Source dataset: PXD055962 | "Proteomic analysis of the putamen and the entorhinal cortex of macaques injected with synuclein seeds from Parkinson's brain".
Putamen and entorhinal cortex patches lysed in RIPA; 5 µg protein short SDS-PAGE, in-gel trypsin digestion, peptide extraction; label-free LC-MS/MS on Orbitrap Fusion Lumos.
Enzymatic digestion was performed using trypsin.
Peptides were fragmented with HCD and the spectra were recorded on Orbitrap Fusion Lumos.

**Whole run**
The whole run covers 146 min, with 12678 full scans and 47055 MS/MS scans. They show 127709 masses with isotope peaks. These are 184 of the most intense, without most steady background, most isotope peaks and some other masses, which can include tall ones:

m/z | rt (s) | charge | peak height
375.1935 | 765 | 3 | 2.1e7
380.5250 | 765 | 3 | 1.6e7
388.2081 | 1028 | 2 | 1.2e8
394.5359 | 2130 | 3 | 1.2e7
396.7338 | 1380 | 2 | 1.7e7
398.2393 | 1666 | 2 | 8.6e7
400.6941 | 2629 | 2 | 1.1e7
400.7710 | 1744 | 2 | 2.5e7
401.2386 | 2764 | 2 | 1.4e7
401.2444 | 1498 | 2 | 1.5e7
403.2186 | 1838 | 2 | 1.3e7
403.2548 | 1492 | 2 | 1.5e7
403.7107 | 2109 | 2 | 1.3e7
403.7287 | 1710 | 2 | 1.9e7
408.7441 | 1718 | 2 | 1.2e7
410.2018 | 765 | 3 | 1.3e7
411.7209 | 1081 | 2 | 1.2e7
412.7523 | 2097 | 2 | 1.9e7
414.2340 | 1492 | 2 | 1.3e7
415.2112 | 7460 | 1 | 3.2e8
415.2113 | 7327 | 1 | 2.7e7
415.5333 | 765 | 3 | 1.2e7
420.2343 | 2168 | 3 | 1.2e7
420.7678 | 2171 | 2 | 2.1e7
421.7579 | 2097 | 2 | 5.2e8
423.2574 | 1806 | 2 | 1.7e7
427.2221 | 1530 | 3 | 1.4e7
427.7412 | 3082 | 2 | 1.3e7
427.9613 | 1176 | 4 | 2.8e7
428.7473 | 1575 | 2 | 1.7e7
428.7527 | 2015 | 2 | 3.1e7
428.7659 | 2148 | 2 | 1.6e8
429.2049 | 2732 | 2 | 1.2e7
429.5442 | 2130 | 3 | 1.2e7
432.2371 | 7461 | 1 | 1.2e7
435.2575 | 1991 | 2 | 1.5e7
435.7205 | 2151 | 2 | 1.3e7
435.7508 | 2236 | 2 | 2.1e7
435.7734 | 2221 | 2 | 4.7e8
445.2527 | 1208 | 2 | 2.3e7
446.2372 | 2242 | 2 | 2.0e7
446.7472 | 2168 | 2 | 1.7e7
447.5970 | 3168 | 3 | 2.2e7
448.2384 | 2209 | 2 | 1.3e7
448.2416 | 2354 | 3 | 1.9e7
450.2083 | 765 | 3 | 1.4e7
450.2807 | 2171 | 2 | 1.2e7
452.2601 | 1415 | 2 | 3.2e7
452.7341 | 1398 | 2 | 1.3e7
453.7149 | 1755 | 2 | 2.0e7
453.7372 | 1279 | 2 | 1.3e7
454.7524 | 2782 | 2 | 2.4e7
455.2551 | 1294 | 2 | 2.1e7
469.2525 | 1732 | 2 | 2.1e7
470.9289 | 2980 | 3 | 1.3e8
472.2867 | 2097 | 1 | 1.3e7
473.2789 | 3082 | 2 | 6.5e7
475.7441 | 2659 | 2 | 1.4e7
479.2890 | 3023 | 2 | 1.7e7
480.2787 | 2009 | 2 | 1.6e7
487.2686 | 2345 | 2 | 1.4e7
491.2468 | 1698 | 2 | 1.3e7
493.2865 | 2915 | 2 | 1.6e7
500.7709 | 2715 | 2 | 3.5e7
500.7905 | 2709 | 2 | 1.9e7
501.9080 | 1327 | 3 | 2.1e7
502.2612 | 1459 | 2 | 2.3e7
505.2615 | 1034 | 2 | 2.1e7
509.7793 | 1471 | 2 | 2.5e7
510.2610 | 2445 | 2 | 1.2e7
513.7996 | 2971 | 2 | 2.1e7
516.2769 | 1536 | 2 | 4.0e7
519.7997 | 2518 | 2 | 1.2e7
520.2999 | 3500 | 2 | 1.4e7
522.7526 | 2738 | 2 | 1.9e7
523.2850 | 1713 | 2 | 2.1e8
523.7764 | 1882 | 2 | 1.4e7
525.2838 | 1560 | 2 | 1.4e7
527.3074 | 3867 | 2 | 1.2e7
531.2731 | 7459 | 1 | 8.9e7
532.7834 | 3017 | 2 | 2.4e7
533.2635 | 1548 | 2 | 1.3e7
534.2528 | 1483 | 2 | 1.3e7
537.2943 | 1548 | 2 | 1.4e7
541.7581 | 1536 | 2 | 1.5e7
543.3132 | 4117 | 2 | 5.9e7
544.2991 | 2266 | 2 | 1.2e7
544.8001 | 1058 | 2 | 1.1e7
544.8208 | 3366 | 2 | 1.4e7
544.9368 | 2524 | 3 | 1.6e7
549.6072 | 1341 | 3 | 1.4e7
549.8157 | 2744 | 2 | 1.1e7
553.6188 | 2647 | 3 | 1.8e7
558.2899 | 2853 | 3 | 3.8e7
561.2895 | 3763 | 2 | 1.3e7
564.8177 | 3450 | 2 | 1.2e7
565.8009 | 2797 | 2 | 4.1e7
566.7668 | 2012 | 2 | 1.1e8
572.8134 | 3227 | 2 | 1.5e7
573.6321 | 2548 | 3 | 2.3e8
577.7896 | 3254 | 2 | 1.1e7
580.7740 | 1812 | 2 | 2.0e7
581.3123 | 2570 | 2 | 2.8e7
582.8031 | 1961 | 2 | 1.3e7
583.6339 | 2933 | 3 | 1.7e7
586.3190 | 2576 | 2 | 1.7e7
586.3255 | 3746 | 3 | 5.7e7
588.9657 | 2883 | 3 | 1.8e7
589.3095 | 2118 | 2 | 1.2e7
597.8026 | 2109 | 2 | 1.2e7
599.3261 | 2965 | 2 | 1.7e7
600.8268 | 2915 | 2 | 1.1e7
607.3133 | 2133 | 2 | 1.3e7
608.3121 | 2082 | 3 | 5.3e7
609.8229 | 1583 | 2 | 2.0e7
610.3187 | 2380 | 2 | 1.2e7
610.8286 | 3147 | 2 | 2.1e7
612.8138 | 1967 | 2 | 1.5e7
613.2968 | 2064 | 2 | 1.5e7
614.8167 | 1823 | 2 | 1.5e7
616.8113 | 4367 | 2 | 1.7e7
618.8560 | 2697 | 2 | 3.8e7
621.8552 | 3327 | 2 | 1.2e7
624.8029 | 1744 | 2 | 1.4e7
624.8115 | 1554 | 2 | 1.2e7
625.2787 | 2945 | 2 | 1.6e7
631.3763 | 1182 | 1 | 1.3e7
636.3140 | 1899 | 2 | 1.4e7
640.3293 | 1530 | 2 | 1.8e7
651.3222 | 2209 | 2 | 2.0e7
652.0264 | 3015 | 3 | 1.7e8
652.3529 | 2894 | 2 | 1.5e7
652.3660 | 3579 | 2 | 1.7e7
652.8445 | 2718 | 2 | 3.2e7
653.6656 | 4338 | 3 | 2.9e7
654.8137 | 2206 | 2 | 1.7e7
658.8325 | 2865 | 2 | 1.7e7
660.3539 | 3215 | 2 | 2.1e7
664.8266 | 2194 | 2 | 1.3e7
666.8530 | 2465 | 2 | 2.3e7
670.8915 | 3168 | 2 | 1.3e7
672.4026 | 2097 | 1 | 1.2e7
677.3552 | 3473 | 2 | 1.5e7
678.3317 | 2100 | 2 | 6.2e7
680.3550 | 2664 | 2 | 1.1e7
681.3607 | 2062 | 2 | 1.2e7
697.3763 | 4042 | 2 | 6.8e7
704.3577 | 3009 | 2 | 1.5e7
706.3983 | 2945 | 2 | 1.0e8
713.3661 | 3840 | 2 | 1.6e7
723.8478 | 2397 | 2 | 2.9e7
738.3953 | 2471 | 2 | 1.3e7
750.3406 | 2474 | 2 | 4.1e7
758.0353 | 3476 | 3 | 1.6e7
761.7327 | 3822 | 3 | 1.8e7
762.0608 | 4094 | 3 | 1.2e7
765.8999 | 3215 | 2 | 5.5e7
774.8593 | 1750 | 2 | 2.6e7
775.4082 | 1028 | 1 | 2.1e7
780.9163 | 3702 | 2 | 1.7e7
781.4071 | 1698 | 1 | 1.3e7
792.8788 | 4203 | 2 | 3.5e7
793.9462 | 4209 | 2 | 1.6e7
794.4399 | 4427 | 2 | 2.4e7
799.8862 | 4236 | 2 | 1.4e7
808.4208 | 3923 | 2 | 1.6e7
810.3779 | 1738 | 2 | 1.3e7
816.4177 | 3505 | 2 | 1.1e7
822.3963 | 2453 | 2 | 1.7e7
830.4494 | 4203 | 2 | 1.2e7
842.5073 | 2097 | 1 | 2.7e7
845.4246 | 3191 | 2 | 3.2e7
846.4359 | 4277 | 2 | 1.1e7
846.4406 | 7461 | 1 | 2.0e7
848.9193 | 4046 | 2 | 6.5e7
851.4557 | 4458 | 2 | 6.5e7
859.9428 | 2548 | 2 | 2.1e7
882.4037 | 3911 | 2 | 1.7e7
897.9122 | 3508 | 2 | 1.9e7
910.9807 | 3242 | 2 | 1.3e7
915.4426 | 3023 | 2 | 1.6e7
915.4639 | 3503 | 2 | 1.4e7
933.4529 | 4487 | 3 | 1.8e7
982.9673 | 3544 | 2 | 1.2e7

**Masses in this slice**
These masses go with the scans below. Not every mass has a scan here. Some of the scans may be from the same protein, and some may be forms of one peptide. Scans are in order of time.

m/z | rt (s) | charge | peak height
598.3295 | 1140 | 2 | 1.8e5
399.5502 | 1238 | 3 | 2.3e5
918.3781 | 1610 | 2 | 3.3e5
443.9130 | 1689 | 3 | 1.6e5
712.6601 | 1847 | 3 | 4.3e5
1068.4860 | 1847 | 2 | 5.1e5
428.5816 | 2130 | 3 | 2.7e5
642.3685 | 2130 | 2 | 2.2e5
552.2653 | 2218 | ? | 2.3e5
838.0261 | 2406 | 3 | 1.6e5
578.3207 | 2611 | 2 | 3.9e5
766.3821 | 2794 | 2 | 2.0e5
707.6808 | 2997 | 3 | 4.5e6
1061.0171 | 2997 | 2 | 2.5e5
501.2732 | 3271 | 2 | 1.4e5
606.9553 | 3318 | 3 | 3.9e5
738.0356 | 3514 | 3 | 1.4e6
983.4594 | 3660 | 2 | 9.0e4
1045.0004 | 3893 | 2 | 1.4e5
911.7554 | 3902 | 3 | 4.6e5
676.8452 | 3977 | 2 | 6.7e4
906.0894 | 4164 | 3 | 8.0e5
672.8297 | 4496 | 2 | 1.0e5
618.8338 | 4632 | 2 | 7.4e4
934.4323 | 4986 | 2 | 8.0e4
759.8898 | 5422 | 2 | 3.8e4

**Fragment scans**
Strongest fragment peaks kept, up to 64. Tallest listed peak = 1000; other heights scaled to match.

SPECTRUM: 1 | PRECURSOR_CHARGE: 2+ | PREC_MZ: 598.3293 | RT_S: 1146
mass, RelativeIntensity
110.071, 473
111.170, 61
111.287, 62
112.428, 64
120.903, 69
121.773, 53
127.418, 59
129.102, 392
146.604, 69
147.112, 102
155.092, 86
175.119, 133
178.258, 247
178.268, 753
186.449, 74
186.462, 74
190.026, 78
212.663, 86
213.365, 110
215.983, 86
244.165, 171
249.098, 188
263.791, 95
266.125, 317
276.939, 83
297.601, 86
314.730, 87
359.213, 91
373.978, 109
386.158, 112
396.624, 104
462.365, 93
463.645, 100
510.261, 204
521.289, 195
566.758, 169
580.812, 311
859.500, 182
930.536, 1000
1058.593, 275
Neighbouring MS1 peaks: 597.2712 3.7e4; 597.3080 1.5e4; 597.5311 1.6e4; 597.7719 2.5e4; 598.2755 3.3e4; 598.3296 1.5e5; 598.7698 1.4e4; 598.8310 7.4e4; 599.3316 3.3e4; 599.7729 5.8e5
Proposed peptide: HQASINELKR
Match probability: 0.90
Marked peaks:
* 175.119 = y1+
* 859.500 = y7+
* 930.536 = y8+
* 1058.593 = y9+
* 266.125 = b2+
* 521.289 = y9-NH3++
* 249.098 = b2-NH3+
* 110.071 = imm(H)

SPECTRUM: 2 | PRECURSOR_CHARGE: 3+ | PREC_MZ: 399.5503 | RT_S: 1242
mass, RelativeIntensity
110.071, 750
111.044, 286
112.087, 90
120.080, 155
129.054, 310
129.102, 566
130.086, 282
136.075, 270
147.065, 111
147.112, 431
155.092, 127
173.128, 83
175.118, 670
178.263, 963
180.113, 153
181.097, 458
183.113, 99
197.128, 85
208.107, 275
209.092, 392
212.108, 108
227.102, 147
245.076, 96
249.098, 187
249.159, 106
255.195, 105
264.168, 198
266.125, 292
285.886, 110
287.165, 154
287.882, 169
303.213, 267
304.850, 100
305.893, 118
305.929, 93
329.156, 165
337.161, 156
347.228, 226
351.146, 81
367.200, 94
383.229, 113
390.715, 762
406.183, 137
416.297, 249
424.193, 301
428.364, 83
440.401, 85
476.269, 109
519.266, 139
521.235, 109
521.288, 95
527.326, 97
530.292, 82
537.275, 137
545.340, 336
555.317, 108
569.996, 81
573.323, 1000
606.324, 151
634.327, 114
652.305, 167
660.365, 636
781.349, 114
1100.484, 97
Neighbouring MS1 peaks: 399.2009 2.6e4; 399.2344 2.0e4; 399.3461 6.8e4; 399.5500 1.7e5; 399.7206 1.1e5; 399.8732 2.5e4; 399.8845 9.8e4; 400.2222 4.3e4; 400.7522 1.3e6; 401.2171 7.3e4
Proposed peptide: HQASIN(+0.98)ELKR
Match probability: 0.99
Marked peaks:
* 175.118 = y1+
* 303.213 = y2+
* 416.297 = y3+
* 545.340 = y4+
* 660.365 = y5+
* 530.292 = y9++
* 266.125 = b2+
* 337.161 = b3+
* 424.193 = b4+
* 537.275 = b5+
* 652.305 = b6+
* 781.349 = b7+
* 527.326 = y4-H2O+
* 264.168 = y4-H2O++
* 521.288 = y9-H2O++
* 249.098 = b2-NH3+
* 406.183 = b4-H2O+
* 519.266 = b5-H2O+
* 110.071 = imm(H)
* 112.087 = imm(R-NH3)

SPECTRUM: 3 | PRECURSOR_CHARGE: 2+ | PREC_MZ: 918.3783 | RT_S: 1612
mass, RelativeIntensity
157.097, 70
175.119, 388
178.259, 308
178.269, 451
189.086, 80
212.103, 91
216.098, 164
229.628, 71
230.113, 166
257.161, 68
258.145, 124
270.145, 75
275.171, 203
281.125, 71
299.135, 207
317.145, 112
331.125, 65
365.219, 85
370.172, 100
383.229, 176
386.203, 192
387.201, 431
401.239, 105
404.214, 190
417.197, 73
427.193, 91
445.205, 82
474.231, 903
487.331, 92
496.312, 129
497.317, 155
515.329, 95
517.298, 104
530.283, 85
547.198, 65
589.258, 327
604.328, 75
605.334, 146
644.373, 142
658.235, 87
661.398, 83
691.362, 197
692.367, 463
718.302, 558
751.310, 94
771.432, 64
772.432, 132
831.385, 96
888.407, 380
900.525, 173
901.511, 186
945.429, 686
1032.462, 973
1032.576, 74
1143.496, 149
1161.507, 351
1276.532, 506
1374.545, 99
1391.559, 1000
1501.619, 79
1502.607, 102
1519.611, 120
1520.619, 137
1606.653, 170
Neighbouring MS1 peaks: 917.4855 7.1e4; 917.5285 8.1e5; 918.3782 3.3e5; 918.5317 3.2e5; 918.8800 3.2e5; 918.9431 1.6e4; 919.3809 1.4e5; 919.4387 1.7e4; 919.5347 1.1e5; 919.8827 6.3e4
Proposed peptide: GATSQDDESGGIEDSPDR
Match probability: 0.99
Marked peaks:
* 175.119 = y1+
* 387.201 = y3+
* 474.231 = y4+
* 589.258 = y5+
* 718.302 = y6+
* 831.385 = y7+
* 888.407 = y8+
* 945.429 = y9+
* 1032.462 = y10+
* 1161.507 = y11+
* 1276.532 = y12+
* 1391.559 = y13+
* 1519.611 = y14+
* 1606.653 = y15+
* 230.113 = b3+
* 317.145 = b4+
* 445.205 = b5+
* 370.172 = y3-NH3+
* 1143.496 = y11-H2O+
* 1501.619 = y14-H2O+
* 751.310 = y14-H2O++
* 212.103 = b3-H2O+
* 299.135 = b4-H2O+
* 427.193 = b5-H2O+
* 658.235 = b7-NH3+
* 189.086 = int(TS)
* 216.098 = int(SQ)
* 331.125 = int(SQD)
* 1520.619 = y14+ M+1

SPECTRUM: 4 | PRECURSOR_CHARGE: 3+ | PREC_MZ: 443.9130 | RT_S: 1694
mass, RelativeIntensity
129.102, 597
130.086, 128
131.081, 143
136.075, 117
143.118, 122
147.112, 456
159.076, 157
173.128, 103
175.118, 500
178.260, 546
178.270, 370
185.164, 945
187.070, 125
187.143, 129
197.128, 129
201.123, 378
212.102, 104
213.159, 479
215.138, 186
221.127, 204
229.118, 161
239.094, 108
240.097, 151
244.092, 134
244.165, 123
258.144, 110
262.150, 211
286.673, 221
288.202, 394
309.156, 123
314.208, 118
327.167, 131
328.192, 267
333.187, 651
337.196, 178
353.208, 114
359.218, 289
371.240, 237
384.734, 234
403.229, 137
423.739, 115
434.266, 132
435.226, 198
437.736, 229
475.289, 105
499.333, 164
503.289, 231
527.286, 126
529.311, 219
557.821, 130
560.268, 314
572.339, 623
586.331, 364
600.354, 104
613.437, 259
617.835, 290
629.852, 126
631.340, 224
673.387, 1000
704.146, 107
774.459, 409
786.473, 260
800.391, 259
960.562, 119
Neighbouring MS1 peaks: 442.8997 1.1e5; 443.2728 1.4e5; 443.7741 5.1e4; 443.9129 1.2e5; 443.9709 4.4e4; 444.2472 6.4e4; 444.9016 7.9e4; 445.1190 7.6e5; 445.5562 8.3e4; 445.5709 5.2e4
Proposed peptide: ASGGPSVFQKPVR
Match probability: 0.99
Marked peaks:
* 175.118 = y1+
* 371.240 = y3+
* 499.333 = y4+
* 774.459 = y6+
* 960.562 = y8+
* 529.311 = y9++
* 557.821 = y10++
* 586.331 = y11++
* 629.852 = y12++
* 159.076 = b2+
* 131.081 = a2+

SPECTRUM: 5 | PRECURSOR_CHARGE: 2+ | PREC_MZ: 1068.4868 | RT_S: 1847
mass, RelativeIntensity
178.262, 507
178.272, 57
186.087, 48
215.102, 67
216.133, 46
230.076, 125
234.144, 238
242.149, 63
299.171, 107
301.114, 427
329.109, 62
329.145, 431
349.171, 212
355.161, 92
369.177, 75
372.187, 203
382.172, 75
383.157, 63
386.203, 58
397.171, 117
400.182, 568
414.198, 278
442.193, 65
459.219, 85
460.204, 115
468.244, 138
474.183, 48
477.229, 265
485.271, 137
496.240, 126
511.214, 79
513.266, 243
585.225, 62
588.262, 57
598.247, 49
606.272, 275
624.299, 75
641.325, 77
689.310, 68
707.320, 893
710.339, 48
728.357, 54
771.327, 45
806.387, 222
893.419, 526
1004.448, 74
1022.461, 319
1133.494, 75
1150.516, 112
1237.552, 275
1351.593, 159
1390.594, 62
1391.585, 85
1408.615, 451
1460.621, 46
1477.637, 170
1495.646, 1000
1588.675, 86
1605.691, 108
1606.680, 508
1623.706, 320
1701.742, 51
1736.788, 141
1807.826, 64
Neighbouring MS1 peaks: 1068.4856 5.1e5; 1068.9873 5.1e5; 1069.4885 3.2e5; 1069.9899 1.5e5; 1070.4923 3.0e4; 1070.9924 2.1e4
Proposed peptide: VD(+57.02)GALQSGNSQESVTEQDSK
Match probability: 0.30
Lower-ranked matches: (+57.02)-VDGALQSGNSQESVTEQDSK 0.05
Marked peaks for the first candidate:
* 234.144 = y2+
* 349.171 = y3+
* 477.229 = y4+
* 606.272 = y5+
* 707.320 = y6+
* 806.387 = y7+
* 893.419 = y8+
* 1022.461 = y9+
* 1150.516 = y10+
* 1237.552 = y11+
* 1351.593 = y12+
* 1408.615 = y13+
* 1495.646 = y14+
* 1623.706 = y15+
* 1736.788 = y16+
* 1807.826 = y17+
* 329.145 = b3+
* 400.182 = b4+
* 513.266 = b5+
* 641.325 = b6+
* 728.357 = b7+
* 216.133 = y2-H2O+
* 459.219 = y4-H2O+
* 460.204 = y4-NH3+
* 588.262 = y5-H2O+
* 689.310 = y6-H2O+
* 1004.448 = y9-H2O+
* 1133.494 = y10-NH3+
* 1390.594 = y13-H2O+
* 1391.585 = y13-NH3+
* 1477.637 = y14-H2O+
* 1605.691 = y15-H2O+
* 1606.680 = y15-NH3+
* 382.172 = b4-H2O+
* 624.299 = b6-NH3+
* 710.339 = b7-H2O+
* 372.187 = a4+
* 485.271 = a5+
* 230.076 = int(D(+57.02)G)
* 242.149 = int(LQ)
* 301.114 = int(D(+57.02)GA)
* 386.203 = int(LQSG)
* 414.198 = int(D(+57.02)GAL)
* 474.183 = int(TEQD)

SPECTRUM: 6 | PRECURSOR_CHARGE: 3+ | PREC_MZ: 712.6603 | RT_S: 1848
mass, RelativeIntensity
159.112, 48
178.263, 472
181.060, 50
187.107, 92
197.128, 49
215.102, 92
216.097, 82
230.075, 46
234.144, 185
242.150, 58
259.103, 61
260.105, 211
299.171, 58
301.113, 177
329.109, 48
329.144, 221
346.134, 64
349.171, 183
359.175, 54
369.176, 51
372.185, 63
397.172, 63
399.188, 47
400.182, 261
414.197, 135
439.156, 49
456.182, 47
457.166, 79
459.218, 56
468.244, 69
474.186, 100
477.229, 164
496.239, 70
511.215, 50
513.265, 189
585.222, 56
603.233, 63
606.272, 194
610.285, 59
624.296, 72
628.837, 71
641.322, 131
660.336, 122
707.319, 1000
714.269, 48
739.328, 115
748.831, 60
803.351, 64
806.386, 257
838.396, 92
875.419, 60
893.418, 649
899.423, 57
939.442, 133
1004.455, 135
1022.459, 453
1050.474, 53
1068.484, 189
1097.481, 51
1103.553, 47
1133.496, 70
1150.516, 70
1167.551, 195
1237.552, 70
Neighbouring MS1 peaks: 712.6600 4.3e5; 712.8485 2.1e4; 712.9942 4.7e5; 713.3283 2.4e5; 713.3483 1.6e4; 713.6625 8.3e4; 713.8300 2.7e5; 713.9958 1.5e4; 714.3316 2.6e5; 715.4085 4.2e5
Proposed peptide: (+57.02)-VDGALQSGNSQESVTEQDSK
Match probability: 0.55
Lower-ranked matches: VD(+57.02)GALQSGNSQESVTEQDSK 0.10
Marked peaks for the first candidate:
* 234.144 = y2+
* 349.171 = y3+
* 477.229 = y4+
* 606.272 = y5+
* 707.319 = y6+
* 806.386 = y7+
* 893.418 = y8+
* 1022.459 = y9+
* 1150.516 = y10+
* 1237.552 = y11+
* 329.144 = b3+
* 400.182 = b4+
* 513.265 = b5+
* 641.322 = b6+
* 899.423 = b9+
* 459.218 = y4-H2O+
* 1004.455 = y9-H2O+
* 1133.496 = y10-NH3+
* 739.328 = y14-H2O++
* 803.351 = y15-H2O++
* 624.296 = b6-NH3+
* 1097.481 = b11-NH3+
* 372.185 = a4+
* 1068.484 = parent++
* 159.112 = int(SV-CO)
* 187.107 = int(SV)
* 216.097 = int(QS)
* 242.150 = int(LQ)
* 259.103 = int(SGN)
* 346.134 = int(SGNS)

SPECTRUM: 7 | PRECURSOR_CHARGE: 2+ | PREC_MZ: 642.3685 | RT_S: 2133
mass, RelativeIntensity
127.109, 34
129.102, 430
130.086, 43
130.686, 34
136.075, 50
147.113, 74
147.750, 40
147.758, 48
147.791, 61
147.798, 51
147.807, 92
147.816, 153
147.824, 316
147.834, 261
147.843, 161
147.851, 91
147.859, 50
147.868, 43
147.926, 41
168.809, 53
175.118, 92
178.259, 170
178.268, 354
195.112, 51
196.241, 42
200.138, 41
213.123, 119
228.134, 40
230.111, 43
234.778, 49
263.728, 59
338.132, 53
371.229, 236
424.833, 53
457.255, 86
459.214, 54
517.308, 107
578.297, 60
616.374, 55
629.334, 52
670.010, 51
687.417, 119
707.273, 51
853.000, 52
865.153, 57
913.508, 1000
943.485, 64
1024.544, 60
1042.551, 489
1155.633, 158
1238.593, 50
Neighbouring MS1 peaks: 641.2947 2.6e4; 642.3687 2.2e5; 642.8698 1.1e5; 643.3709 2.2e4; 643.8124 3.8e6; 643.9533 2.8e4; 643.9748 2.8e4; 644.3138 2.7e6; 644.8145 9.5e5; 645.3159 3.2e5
Proposed peptide: KIEPEAVLQTR
Match probability: 0.99
Marked peaks:
* 175.118 = y1+
* 517.308 = y4+
* 616.374 = y5+
* 687.417 = y6+
* 913.508 = y8+
* 457.255 = y8++
* 1042.551 = y9+
* 1155.633 = y10+
* 371.229 = b3+
* 1024.544 = y9-H2O+

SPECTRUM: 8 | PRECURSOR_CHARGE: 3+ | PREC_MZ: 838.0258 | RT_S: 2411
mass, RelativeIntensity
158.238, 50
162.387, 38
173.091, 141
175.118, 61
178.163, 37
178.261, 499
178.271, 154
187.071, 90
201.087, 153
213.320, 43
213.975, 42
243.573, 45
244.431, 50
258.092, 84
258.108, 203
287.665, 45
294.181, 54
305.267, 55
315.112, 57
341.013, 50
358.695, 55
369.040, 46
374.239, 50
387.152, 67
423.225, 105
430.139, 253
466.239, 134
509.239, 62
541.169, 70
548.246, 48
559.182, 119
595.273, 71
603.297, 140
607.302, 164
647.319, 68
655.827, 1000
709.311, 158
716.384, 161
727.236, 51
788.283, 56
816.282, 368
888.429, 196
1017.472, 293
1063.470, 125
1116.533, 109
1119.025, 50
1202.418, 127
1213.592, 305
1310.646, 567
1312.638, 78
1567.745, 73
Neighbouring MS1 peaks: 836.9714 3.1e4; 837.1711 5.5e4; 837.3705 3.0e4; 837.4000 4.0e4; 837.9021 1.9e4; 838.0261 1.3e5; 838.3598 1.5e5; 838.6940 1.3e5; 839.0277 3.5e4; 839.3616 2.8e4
Proposed peptide: AEGEPC(+57.02)GDEGAEPPVEGDIHYQR
Match probability: 0.99
Marked peaks:
* 175.118 = y1+
* 466.239 = y3+
* 603.297 = y4+
* 716.384 = y5+
* 358.695 = y5++
* 888.429 = y7+
* 1017.472 = y8+
* 509.239 = y8++
* 1116.533 = y9+
* 1213.592 = y10+
* 607.302 = y10++
* 1310.646 = y11+
* 655.827 = y11++
* 1567.745 = y14+
* 1063.470 = y19++
* 201.087 = b2+
* 258.108 = b3+
* 387.152 = b4+
* 816.282 = b8+
* 1202.418 = b12+
* 647.319 = y11-NH3++
* 173.091 = a2+
* 788.283 = a8+
* 187.071 = int(EG)
* 258.092 = int(PC(+57.02))
* 294.181 = int(PPV)
* 315.112 = int(PC(+57.02)G)
* 423.225 = int(EPPV)
* 430.139 = int(PC(+57.02)GD)
* 559.182 = int(PC(+57.02)GDE)
* 595.273 = int(PPVEGD)

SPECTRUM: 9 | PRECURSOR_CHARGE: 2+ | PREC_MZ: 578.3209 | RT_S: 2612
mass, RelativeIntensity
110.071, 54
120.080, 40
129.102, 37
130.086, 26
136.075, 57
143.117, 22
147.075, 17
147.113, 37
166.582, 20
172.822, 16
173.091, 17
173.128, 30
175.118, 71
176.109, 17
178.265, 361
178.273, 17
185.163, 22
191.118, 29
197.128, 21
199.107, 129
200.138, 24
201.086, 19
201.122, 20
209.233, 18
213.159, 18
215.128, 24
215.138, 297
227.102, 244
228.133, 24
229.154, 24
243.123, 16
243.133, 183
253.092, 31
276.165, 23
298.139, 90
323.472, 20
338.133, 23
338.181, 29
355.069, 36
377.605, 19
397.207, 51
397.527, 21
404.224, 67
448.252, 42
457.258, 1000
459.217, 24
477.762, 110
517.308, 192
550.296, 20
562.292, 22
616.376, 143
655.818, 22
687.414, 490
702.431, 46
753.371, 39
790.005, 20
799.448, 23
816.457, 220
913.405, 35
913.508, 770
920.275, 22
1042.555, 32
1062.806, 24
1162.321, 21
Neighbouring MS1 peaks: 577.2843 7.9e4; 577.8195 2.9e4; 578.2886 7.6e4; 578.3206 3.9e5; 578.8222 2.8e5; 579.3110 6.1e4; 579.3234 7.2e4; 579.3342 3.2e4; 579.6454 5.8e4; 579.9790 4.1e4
Relative to scan 7, the neutral mass is about 128.10 Da lighter. Recurring here: that scan's y1+, y4+, y5+, y6+, y8+, y8++ and y9+. Shifted by that mass: scan 7's b3+ to 243.133 (b2+ here).
Proposed peptide: IEPEAVLQTR
Match probability: 0.99
Marked peaks:
* 175.118 = y1+
* 276.165 = y2+
* 404.224 = y3+
* 517.308 = y4+
* 616.376 = y5+
* 687.414 = y6+
* 816.457 = y7+
* 913.508 = y8+
* 457.258 = y8++
* 1042.555 = y9+
* 243.133 = b2+
* 448.252 = y8-H2O++
* 215.138 = a2+
* 173.091 = int(EA-CO)
* 185.163 = int(VL-CO)
* 199.107 = int(EP-CO)
* 201.086 = int(EA)
* 213.159 = int(VL)
* 227.102 = int(EP)
* 298.139 = int(PEA)
* 397.207 = int(PEAV)

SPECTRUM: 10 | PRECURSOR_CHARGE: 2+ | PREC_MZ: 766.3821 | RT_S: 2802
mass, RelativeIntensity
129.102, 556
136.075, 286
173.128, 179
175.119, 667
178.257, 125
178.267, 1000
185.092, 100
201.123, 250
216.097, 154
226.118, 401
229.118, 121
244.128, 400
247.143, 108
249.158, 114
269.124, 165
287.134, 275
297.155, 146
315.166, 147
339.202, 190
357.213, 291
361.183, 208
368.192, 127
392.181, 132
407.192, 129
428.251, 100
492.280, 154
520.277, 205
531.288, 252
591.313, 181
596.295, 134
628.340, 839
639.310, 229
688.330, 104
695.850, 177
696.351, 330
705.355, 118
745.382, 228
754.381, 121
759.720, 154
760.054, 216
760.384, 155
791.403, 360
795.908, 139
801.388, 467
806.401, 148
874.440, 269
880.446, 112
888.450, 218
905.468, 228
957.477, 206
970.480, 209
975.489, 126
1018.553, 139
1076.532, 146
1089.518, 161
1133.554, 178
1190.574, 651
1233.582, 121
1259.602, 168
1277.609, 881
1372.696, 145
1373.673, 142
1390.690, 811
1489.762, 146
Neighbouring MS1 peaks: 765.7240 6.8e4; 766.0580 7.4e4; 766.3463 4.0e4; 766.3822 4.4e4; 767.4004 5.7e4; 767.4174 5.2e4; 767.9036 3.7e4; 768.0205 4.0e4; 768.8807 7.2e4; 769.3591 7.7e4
Proposed peptide: IDLTSEQAEQLER
Match probability: 0.90
Marked peaks:
* 175.119 = y1+
* 745.382 = y6+
* 1089.518 = y9+
* 229.118 = b2+
* 287.134 = y2-NH3+
* 201.123 = a2+

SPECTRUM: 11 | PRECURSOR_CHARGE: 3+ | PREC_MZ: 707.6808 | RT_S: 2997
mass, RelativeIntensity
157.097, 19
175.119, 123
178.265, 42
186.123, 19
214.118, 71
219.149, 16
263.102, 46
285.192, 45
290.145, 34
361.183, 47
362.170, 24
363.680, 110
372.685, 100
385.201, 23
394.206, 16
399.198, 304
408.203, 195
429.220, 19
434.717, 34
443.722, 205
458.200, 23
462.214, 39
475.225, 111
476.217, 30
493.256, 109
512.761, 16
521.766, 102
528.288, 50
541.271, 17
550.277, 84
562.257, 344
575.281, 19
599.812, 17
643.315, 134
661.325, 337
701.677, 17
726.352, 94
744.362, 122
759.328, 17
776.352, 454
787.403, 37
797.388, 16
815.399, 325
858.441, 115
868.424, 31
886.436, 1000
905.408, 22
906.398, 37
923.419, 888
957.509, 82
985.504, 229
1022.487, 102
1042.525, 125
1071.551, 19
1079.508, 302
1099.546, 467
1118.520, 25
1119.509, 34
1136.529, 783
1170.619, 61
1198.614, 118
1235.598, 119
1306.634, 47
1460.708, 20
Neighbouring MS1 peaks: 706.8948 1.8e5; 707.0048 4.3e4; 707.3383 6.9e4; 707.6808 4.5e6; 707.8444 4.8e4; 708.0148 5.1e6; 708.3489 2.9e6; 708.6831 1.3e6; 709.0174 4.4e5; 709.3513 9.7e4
Proposed peptide: RGTGGVDTAAVGGVFDVSNADR
Match probability: 0.99
Marked peaks:
* 175.119 = y1+
* 290.145 = y2+
* 361.183 = y3+
* 475.225 = y4+
* 562.257 = y5+
* 661.325 = y6+
* 776.352 = y7+
* 923.419 = y8+
* 462.214 = y8++
* 1022.487 = y9+
* 1079.508 = y10+
* 1136.529 = y11+
* 1235.598 = y12+
* 1306.634 = y13+
* 429.220 = b5+
* 528.288 = b6+
* 643.315 = b7+
* 744.362 = b8+
* 372.685 = b8++
* 815.399 = b9+
* 408.203 = b9++
* 886.436 = b10+
* 443.722 = b10++
* 985.504 = b11+
* 493.256 = b11++
* 1042.525 = b12+
* 521.766 = b12++
* 1099.546 = b13+
* 550.277 = b13++
* 1198.614 = b14+
* 599.812 = b14++
* 1460.708 = b16+
* 458.200 = y4-NH3+
* 759.328 = y7-NH3+
* 905.408 = y8-H2O+
* 906.398 = y8-NH3+
* 1118.520 = y11-H2O+
* 1119.509 = y11-NH3+
* 726.352 = b8-H2O+
* 363.680 = b8-H2O++
* 399.198 = b9-H2O++
* 868.424 = b10-H2O+
* 434.717 = b10-H2O++
* 512.761 = b12-H2O++
* 541.271 = b13-H2O++
* 787.403 = a9+
* 858.441 = a10+
* 957.509 = a11+
* 1071.551 = a13+
* 1170.619 = a14+
* 701.677 = parent-H2O+++
* 157.097 = int(GV)
* 214.118 = int(GGV)
* 263.102 = int(FD)
* 362.170 = int(VFD)

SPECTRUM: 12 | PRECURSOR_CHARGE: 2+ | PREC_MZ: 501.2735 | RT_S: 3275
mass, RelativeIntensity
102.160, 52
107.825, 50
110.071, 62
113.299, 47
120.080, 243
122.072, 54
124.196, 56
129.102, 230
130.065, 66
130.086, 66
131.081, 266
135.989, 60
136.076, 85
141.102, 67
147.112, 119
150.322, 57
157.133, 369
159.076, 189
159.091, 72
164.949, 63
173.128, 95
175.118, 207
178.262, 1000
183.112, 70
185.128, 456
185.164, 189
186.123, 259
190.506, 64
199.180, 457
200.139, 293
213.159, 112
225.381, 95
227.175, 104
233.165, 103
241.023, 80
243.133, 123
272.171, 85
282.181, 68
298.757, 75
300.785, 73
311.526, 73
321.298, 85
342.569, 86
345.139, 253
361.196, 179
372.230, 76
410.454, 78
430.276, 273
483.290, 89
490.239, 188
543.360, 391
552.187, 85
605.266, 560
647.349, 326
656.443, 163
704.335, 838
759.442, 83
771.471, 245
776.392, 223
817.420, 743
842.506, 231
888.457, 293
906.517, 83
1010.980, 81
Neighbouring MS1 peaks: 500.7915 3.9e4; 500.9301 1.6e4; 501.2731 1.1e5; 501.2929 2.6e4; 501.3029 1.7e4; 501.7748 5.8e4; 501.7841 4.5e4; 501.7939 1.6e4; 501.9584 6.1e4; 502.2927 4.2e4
Proposed peptide: LAIVDEWR
Match probability: 0.99
Marked peaks:
* 175.118 = y1+
* 361.196 = y2+
* 490.239 = y3+
* 605.266 = y4+
* 704.335 = y5+
* 817.420 = y6+
* 888.457 = y7+
* 185.128 = b2+
* 157.133 = a2+
* 159.091 = imm(W)
Probably co-isolated: SAADIIALAR/2 at m/z 500.79, with b2+ 159.076, b4+ 345.139, y4+ 430.276, y5+ 543.360, y6+ 656.443, y7+ 771.471, y8+ 842.506

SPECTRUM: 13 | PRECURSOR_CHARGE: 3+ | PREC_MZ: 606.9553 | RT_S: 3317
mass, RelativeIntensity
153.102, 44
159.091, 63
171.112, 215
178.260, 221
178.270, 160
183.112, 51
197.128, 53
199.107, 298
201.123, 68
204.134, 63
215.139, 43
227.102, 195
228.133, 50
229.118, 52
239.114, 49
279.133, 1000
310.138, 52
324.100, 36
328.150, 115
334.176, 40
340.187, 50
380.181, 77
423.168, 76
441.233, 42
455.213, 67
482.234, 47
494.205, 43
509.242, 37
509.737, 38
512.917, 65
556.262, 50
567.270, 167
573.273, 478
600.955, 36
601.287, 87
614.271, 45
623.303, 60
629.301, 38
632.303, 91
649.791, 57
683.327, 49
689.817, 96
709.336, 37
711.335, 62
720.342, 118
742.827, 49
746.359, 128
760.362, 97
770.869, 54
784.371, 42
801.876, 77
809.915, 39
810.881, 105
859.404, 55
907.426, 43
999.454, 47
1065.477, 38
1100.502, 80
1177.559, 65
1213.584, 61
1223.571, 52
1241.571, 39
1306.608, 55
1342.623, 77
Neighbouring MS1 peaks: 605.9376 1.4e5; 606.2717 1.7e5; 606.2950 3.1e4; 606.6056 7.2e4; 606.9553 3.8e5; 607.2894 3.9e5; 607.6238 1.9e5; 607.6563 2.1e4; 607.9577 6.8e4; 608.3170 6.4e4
Proposed peptide: TPELDLDQFHDKTPY
Match probability: 0.99
Marked peaks:
* 279.133 = y2+
* 380.181 = y3+
* 623.303 = y5+
* 760.362 = y6+
* 907.426 = y7+
* 632.303 = y10++
* 689.817 = y11++
* 746.359 = y12++
* 810.881 = y13++
* 859.404 = y14++
* 573.273 = y14+++
* 199.107 = b2+
* 328.150 = b3+
* 441.233 = b4+
* 556.262 = b5+
* 784.371 = b7+
* 720.342 = b12++
* 770.869 = b13++
* 509.242 = y8-H2O++
* 509.737 = y8-NH3++
* 801.876 = y13-H2O++
* 310.138 = b3-H2O+
* 711.335 = b12-H2O++
* 171.112 = a2+
* 600.955 = parent-H2O+++
* 201.123 = int(LD-CO)
* 227.102 = int(PE)
* 229.118 = int(LD)
* 340.187 = int(PEL)
* 455.213 = int(PELD)
* 482.234 = int(HDKT)
* 683.327 = int(PELDLD)

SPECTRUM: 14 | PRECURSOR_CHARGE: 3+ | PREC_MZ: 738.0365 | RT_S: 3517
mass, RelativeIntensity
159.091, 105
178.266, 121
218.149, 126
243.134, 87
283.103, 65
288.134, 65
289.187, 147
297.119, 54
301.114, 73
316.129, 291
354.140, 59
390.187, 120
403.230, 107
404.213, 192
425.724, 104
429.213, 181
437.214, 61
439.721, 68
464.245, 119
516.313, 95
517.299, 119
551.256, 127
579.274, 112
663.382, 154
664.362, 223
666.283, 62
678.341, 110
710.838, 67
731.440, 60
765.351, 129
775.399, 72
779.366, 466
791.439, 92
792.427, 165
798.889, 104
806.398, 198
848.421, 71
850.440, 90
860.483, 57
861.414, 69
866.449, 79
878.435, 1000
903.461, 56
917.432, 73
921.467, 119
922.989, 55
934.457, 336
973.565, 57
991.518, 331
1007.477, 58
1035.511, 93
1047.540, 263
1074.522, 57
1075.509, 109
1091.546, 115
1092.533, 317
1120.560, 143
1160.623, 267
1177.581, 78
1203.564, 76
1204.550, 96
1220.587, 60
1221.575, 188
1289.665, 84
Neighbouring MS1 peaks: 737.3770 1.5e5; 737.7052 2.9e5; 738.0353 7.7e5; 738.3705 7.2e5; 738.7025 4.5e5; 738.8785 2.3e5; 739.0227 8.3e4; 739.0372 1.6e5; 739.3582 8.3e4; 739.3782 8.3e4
Proposed peptide: LGEHNIDVLEGNEQFINAAK via the M+1 peak
Match probability: 0.90
Marked peaks:
* 218.149 = y2+
* 289.187 = y3+
* 403.230 = y4+
* 516.313 = y5+
* 663.382 = y6+
* 791.439 = y7+
* 1091.546 = y10+
* 1220.587 = y11+
* 437.214 = b4+
* 551.256 = b5+
* 779.366 = b7+
* 390.187 = b7++
* 878.435 = b8+
* 439.721 = b8++
* 991.518 = b9+
* 1120.560 = b10+
* 1177.581 = b11+
* 710.838 = b13++
* 903.461 = y8-NH3+
* 1074.522 = y10-NH3+
* 1203.564 = y11-NH3+
* 861.414 = b8-NH3+
* 850.440 = a8+
* 243.134 = int(LE)
* 283.103 = int(EGN-H2O)
* 301.114 = int(EGN)
Probably co-isolated: WELLQQVDTSTR/2 at m/z 738.38, with b2+ 316.129, b3+ 429.213, y4+ 464.245, y5+ 579.274, y6+ 678.341, y7+ 806.398, y8+ 934.457, y9+ 1047.540, y10+ 1160.623, y11+ 1289.665

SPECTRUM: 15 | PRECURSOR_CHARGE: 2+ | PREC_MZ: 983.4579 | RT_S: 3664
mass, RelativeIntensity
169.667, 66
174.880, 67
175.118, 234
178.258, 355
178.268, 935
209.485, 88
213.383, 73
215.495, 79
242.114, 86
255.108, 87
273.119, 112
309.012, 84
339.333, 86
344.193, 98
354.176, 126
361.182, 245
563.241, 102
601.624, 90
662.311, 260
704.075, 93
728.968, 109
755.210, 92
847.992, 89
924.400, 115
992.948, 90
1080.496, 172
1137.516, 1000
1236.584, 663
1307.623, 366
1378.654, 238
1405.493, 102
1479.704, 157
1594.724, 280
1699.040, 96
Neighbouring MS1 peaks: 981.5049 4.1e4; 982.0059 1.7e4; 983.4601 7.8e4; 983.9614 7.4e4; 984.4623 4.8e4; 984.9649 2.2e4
Against scan 11, the neutral mass is about 155.12 Da lighter. Recurring here: scan 11's y1+ and y3+. Moved by the same mass: that scan's y10+ to 924.400 (y8+ here), y12+ to 1080.496 (y10+ here).
Proposed peptide: GTGGVDTAAVGGVFDVSN(+0.98)ADR
Match probability: 0.98
Marked peaks:
* 175.118 = y1+
* 361.182 = y3+
* 563.241 = y5+
* 662.311 = y6+
* 924.400 = y8+
* 1080.496 = y10+
* 1137.516 = y11+
* 1236.584 = y12+
* 1307.623 = y13+
* 1378.654 = y14+
* 1479.704 = y15+
* 1594.724 = y16+
* 273.119 = b4+
* 255.108 = b4-H2O+
* 354.176 = b5-H2O+

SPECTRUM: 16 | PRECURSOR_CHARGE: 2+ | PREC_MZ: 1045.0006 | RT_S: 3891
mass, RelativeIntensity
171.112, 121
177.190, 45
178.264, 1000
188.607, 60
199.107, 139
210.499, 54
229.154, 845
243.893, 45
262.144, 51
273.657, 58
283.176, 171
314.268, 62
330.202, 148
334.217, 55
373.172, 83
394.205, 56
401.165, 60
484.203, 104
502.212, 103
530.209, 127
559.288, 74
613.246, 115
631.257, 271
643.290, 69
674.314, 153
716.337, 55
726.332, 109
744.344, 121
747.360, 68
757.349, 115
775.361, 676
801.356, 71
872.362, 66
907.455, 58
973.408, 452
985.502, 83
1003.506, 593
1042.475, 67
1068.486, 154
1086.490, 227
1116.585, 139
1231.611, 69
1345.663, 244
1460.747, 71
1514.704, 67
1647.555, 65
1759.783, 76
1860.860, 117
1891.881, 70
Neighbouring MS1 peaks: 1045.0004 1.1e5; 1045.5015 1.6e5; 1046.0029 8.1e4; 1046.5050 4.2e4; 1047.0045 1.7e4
Proposed peptide: TPSSEELGGDIPGKEFDTPL
Match probability: 0.99
Marked peaks:
* 229.154 = y2+
* 330.202 = y3+
* 1003.506 = y9+
* 1116.585 = y10+
* 1231.611 = y11+
* 1345.663 = y13+
* 199.107 = b2+
* 373.172 = b4+
* 502.212 = b5+
* 631.257 = b6+
* 744.344 = b7+
* 801.356 = b8+
* 973.408 = b10+
* 1086.490 = b11+
* 1759.783 = b17+
* 1860.860 = b18+
* 985.502 = y9-H2O+
* 484.203 = b5-H2O+
* 613.246 = b6-H2O+
* 726.332 = b7-H2O+
* 1068.486 = b11-H2O+
* 171.112 = a2+
* 283.176 = int(PGK)
* 401.165 = int(PSSE)
* 530.209 = int(PSSEE)
* 559.288 = int(PGKEF)
* 643.290 = int(PSSEEL)
* 674.314 = int(PGKEFD)

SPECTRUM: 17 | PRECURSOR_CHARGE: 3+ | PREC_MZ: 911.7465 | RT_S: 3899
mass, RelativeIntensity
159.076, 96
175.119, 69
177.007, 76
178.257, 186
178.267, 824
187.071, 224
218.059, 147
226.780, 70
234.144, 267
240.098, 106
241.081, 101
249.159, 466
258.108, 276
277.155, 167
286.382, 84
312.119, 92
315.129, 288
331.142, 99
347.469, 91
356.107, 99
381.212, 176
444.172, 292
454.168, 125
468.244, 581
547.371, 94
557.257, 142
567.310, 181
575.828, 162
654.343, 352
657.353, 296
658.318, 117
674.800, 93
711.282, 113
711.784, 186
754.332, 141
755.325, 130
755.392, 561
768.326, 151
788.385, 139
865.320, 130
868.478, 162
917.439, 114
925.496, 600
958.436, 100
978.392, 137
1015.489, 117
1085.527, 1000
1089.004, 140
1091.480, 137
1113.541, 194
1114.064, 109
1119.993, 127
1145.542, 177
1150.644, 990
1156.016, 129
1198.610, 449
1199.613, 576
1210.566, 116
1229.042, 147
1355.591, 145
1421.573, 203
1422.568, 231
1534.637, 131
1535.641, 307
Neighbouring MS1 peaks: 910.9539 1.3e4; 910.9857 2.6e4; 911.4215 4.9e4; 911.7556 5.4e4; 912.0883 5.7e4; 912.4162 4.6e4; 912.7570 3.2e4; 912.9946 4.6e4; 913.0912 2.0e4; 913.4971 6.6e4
Proposed peptide: ADQELM(+15.99)TYSHDN(+0.98)IIC(+57.02)GITSVSFSK
Match probability: 0.75
Marked peaks:
* 234.144 = y2+
* 381.212 = y3+
* 468.244 = y4+
* 567.310 = y5+
* 654.343 = y6+
* 755.392 = y7+
* 868.478 = y8+
* 925.496 = y9+
* 1085.527 = y10+
* 1198.610 = y11+
* 1015.489 = y18++
* 1089.004 = y19++
* 1145.542 = y20++
* 187.071 = b2+
* 315.129 = b3+
* 444.172 = b4+
* 557.257 = b5+
* 1422.568 = b12+
* 711.784 = b12++
* 1535.641 = b13+
* 768.326 = b13++
* 1113.541 = y20-CH4SO++
* 159.076 = a2+
* 218.059 = int(C(+57.02)G)
* 240.098 = int(QE-H2O)
* 258.108 = int(QE)
* 331.142 = int(IC(+57.02)G)
* 1199.613 = y11+ M+1

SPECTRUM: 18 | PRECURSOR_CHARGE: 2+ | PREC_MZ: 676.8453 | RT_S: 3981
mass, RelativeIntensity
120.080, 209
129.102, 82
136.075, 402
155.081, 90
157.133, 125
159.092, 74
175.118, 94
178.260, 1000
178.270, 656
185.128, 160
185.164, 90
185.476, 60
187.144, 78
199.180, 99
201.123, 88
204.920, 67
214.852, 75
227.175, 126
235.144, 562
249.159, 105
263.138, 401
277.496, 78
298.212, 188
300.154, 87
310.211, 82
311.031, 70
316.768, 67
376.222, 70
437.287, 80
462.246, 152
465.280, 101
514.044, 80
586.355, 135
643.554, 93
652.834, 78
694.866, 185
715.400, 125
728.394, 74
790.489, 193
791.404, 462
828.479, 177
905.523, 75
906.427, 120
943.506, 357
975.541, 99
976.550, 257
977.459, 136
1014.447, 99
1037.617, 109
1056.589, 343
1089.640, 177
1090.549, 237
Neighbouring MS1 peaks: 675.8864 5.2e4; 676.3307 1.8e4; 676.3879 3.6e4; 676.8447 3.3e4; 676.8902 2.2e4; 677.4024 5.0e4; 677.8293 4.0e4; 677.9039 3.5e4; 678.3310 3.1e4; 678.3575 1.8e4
Proposed peptide: YVLADPFN(+0.98)GISR
Match probability: 0.70
Marked peaks:
* 175.118 = y1+
* 791.404 = y7+
* 906.427 = y8+
* 977.459 = y9+
* 1090.549 = y10+
* 263.138 = b2+
* 376.222 = b3+
* 235.144 = a2+
* 300.154 = int(LAD)
* 120.080 = imm(F)
* 136.075 = imm(Y)

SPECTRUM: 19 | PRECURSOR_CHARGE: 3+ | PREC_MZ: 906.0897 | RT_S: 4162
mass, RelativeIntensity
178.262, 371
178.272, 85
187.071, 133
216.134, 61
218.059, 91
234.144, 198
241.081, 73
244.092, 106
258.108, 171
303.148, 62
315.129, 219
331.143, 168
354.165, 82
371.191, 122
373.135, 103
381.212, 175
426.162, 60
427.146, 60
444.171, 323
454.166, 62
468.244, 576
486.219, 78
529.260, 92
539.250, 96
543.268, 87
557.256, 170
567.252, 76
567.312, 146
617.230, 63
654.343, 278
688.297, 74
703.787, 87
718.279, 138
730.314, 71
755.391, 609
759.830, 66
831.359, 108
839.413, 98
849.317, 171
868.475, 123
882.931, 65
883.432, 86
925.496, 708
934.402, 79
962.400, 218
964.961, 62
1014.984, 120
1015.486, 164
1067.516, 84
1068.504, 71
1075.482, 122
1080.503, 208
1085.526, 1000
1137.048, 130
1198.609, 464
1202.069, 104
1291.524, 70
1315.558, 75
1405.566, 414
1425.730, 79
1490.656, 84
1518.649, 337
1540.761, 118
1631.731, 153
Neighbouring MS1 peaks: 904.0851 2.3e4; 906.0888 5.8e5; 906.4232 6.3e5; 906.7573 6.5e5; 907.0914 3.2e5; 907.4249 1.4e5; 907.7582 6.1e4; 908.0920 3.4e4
Proposed peptide: ADQELMTYSHDNIIC(+57.02)GITSVSFSK
Match probability: 0.99
Marked peaks:
* 234.144 = y2+
* 381.212 = y3+
* 468.244 = y4+
* 567.312 = y5+
* 654.343 = y6+
* 755.391 = y7+
* 868.475 = y8+
* 925.496 = y9+
* 1085.526 = y10+
* 543.268 = y10++
* 1198.609 = y11+
* 1425.730 = y13+
* 1540.761 = y14+
* 839.413 = y15++
* 882.931 = y16++
* 1014.984 = y18++
* 1080.503 = y19++
* 1137.048 = y20++
* 187.071 = b2+
* 315.129 = b3+
* 444.171 = b4+
* 557.256 = b5+
* 688.297 = b6+
* 1291.524 = b11+
* 1405.566 = b12+
* 1518.649 = b13+
* 759.830 = b13++
* 1631.731 = b14+
* 1075.482 = b19++
* 216.134 = y2-H2O+
* 1067.516 = y10-H2O+
* 1068.504 = y10-NH3+
* 426.162 = b4-H2O+
* 427.146 = b4-NH3+
* 539.250 = b5-H2O+
* 934.402 = b8-H2O+
* 529.260 = a5+
* 1490.656 = a13+
* 218.059 = int(C(+57.02)G)
* 244.092 = int(DQ)
* 258.108 = int(QE)
* 331.143 = int(IC(+57.02)G)
* 371.191 = int(QEL)
* 373.135 = int(DQE)
* 454.166 = int(SHDN)
* 486.219 = int(DQEL)
* 883.432 = y16++ M+1
* 1015.486 = y18++ M+1

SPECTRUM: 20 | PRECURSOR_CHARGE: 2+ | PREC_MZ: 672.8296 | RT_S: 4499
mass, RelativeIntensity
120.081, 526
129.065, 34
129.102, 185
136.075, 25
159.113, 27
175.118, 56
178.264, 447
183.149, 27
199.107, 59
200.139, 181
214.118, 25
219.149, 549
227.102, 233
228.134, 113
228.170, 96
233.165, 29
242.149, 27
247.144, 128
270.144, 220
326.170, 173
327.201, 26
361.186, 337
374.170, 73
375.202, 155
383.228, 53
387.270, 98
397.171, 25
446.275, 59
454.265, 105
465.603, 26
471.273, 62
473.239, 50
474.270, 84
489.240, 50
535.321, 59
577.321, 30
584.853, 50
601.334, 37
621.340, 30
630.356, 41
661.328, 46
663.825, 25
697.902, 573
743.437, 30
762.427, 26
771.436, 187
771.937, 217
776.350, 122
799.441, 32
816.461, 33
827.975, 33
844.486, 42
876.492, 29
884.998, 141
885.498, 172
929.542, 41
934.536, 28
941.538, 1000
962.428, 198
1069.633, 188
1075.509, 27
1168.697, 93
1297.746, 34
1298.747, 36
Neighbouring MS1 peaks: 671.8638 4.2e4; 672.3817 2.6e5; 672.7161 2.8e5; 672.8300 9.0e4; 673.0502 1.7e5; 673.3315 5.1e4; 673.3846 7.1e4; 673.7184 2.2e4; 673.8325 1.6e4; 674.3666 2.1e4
Proposed peptide: (+27.99)-LQLWDTAGQER
Match probability: 0.20
Lower-ranked matches: (+27.99)-LQIWDTAGQER 0.20
Marked peaks for the first candidate:
* 175.118 = y1+
* 489.240 = y4+
* 661.328 = y6+
* 776.350 = y7+
* 962.428 = y8+
* 1075.509 = y9+
* 270.144 = b2+
* 383.228 = b3+
* 242.149 = a2+
* 663.825 = parent-H2O++

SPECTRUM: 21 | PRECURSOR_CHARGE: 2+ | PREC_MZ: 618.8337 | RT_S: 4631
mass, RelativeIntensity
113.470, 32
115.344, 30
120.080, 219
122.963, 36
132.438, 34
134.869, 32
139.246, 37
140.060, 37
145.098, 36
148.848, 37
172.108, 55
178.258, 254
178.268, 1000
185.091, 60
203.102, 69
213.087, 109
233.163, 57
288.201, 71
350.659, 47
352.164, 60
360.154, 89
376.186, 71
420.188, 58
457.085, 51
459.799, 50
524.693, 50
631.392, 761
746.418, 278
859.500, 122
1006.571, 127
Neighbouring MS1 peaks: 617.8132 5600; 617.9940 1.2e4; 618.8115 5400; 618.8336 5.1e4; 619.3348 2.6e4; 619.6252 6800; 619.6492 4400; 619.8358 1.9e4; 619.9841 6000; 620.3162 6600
Proposed peptide: ETFLDPFVLR
Match probability: 0.99
Marked peaks:
* 288.201 = y2+
* 631.392 = y5+
* 746.418 = y6+
* 859.500 = y7+
* 1006.571 = y8+
* 213.087 = b2-H2O+
* 360.154 = b3-H2O+
* 203.102 = a2+
* 376.186 = int(FLD)
* 120.080 = imm(F)

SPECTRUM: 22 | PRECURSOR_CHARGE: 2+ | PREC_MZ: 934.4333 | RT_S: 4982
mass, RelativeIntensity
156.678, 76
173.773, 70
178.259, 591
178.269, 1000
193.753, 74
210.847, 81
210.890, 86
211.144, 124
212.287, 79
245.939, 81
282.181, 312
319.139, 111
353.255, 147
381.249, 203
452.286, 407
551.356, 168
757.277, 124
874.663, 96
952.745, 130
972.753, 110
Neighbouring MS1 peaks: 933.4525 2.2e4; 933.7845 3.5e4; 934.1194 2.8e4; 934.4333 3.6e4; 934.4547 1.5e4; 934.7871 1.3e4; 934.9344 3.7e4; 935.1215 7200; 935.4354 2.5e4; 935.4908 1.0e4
Proposed peptide: AVPLAVPADDGWDNQNW
Match probability: 0.90
Marked peaks:
* 319.139 = y2+
* 381.249 = b4+
* 452.286 = b5+
* 551.356 = b6+
* 353.255 = a4+
* 282.181 = int(PLA)

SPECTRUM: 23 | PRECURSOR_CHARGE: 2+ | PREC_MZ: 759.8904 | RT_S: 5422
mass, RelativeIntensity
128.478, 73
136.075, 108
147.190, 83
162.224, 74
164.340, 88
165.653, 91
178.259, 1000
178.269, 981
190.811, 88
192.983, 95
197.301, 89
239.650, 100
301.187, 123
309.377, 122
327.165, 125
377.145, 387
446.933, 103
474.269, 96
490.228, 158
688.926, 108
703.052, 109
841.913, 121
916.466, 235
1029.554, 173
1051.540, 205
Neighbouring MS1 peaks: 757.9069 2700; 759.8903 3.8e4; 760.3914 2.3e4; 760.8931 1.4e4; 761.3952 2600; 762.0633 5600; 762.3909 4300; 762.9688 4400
Proposed peptide: M(+15.99)TQLILKHM(+15.99)ESR
Match probability: 0.90
Marked peaks:
* 916.466 = y7+
* 1029.554 = y8+
* 377.145 = b3+
* 490.228 = b4+

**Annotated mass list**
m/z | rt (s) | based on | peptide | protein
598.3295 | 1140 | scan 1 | HQASINELKR | EPB41L1
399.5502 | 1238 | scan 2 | HQASIN(+0.98)ELKR | EPB41L1
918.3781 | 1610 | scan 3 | GATSQDDESGGIEDSPDR | EPB41L1
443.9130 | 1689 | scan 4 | ASGGPSVFQKPVR | BRSK1
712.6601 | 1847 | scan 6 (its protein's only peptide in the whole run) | (+57.02)-VDGALQSGNSQESVTEQDSK (uncertain) | IGKC, if the peptide is right (rests on one peptide)
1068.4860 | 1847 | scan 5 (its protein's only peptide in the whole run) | VD(+57.02)GALQSGNSQESVTEQDSK (only a guess) | IGKC, if the peptide is right (rests on one peptide)
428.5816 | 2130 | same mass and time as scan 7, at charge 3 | KIEPEAVLQTR | EPB41L1
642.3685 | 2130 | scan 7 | KIEPEAVLQTR | EPB41L1
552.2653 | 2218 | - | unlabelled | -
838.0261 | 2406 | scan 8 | AEGEPC(+57.02)GDEGAEPPVEGDIHYQR | SLC32A1
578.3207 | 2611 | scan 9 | IEPEAVLQTR | EPB41L1
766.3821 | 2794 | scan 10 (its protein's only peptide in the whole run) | IDLTSEQAEQLER | FAM98B (rests on one peptide)
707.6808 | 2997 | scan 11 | RGTGGVDTAAVGGVFDVSNADR | CKB
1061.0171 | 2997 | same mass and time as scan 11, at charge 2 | RGTGGVDTAAVGGVFDVSNADR | CKB
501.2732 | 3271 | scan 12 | LAIVDEWR | CMAS
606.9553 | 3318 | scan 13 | TPELDLDQFHDKTPY | CANX
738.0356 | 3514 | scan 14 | LGEHNIDVLEGNEQFINAAK via the M+1 peak | Trypsin (P00761) of Sus scrofa, a contaminant
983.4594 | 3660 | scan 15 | GTGGVDTAAVGGVFDVSN(+0.98)ADR | CKB
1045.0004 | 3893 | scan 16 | TPSSEELGGDIPGKEFDTPL | PLCB1
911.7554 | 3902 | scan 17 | ADQELM(+15.99)TYSHDN(+0.98)IIC(+57.02)GITSVSFSK (uncertain) | GNB1, if the peptide is right
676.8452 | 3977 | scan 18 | YVLADPFN(+0.98)GISR (uncertain) | MFSD6, if the peptide is right
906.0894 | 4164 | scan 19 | ADQELMTYSHDNIIC(+57.02)GITSVSFSK | GNB1
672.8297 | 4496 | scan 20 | (+27.99)-LQLWDTAGQER (only a guess) | RAB1A, if the peptide is right
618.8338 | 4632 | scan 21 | ETFLDPFVLR | PTPRG
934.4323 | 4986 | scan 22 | AVPLAVPADDGWDNQNW | ARFGAP1
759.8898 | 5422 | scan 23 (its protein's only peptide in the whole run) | M(+15.99)TQLILKHM(+15.99)ESR | HSD17B3 (rests on one peptide)

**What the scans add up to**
- Scans 1, 2, 3, 7 and 9: 4 peptides of Erythrocyte membrane protein band 4.1 like 1 (EPB41L1, A0A2I3M5V1, Papio anubis). These scans cover residues 507-516, 1343-1360 and 1389-1399 of its 1559 residues.
- Scans 11 and 15: 2 peptides of Creatine kinase B-type (CKB, A0A096NJY5, Papio anubis). These scans cover residues 332-353 of its 393 residues.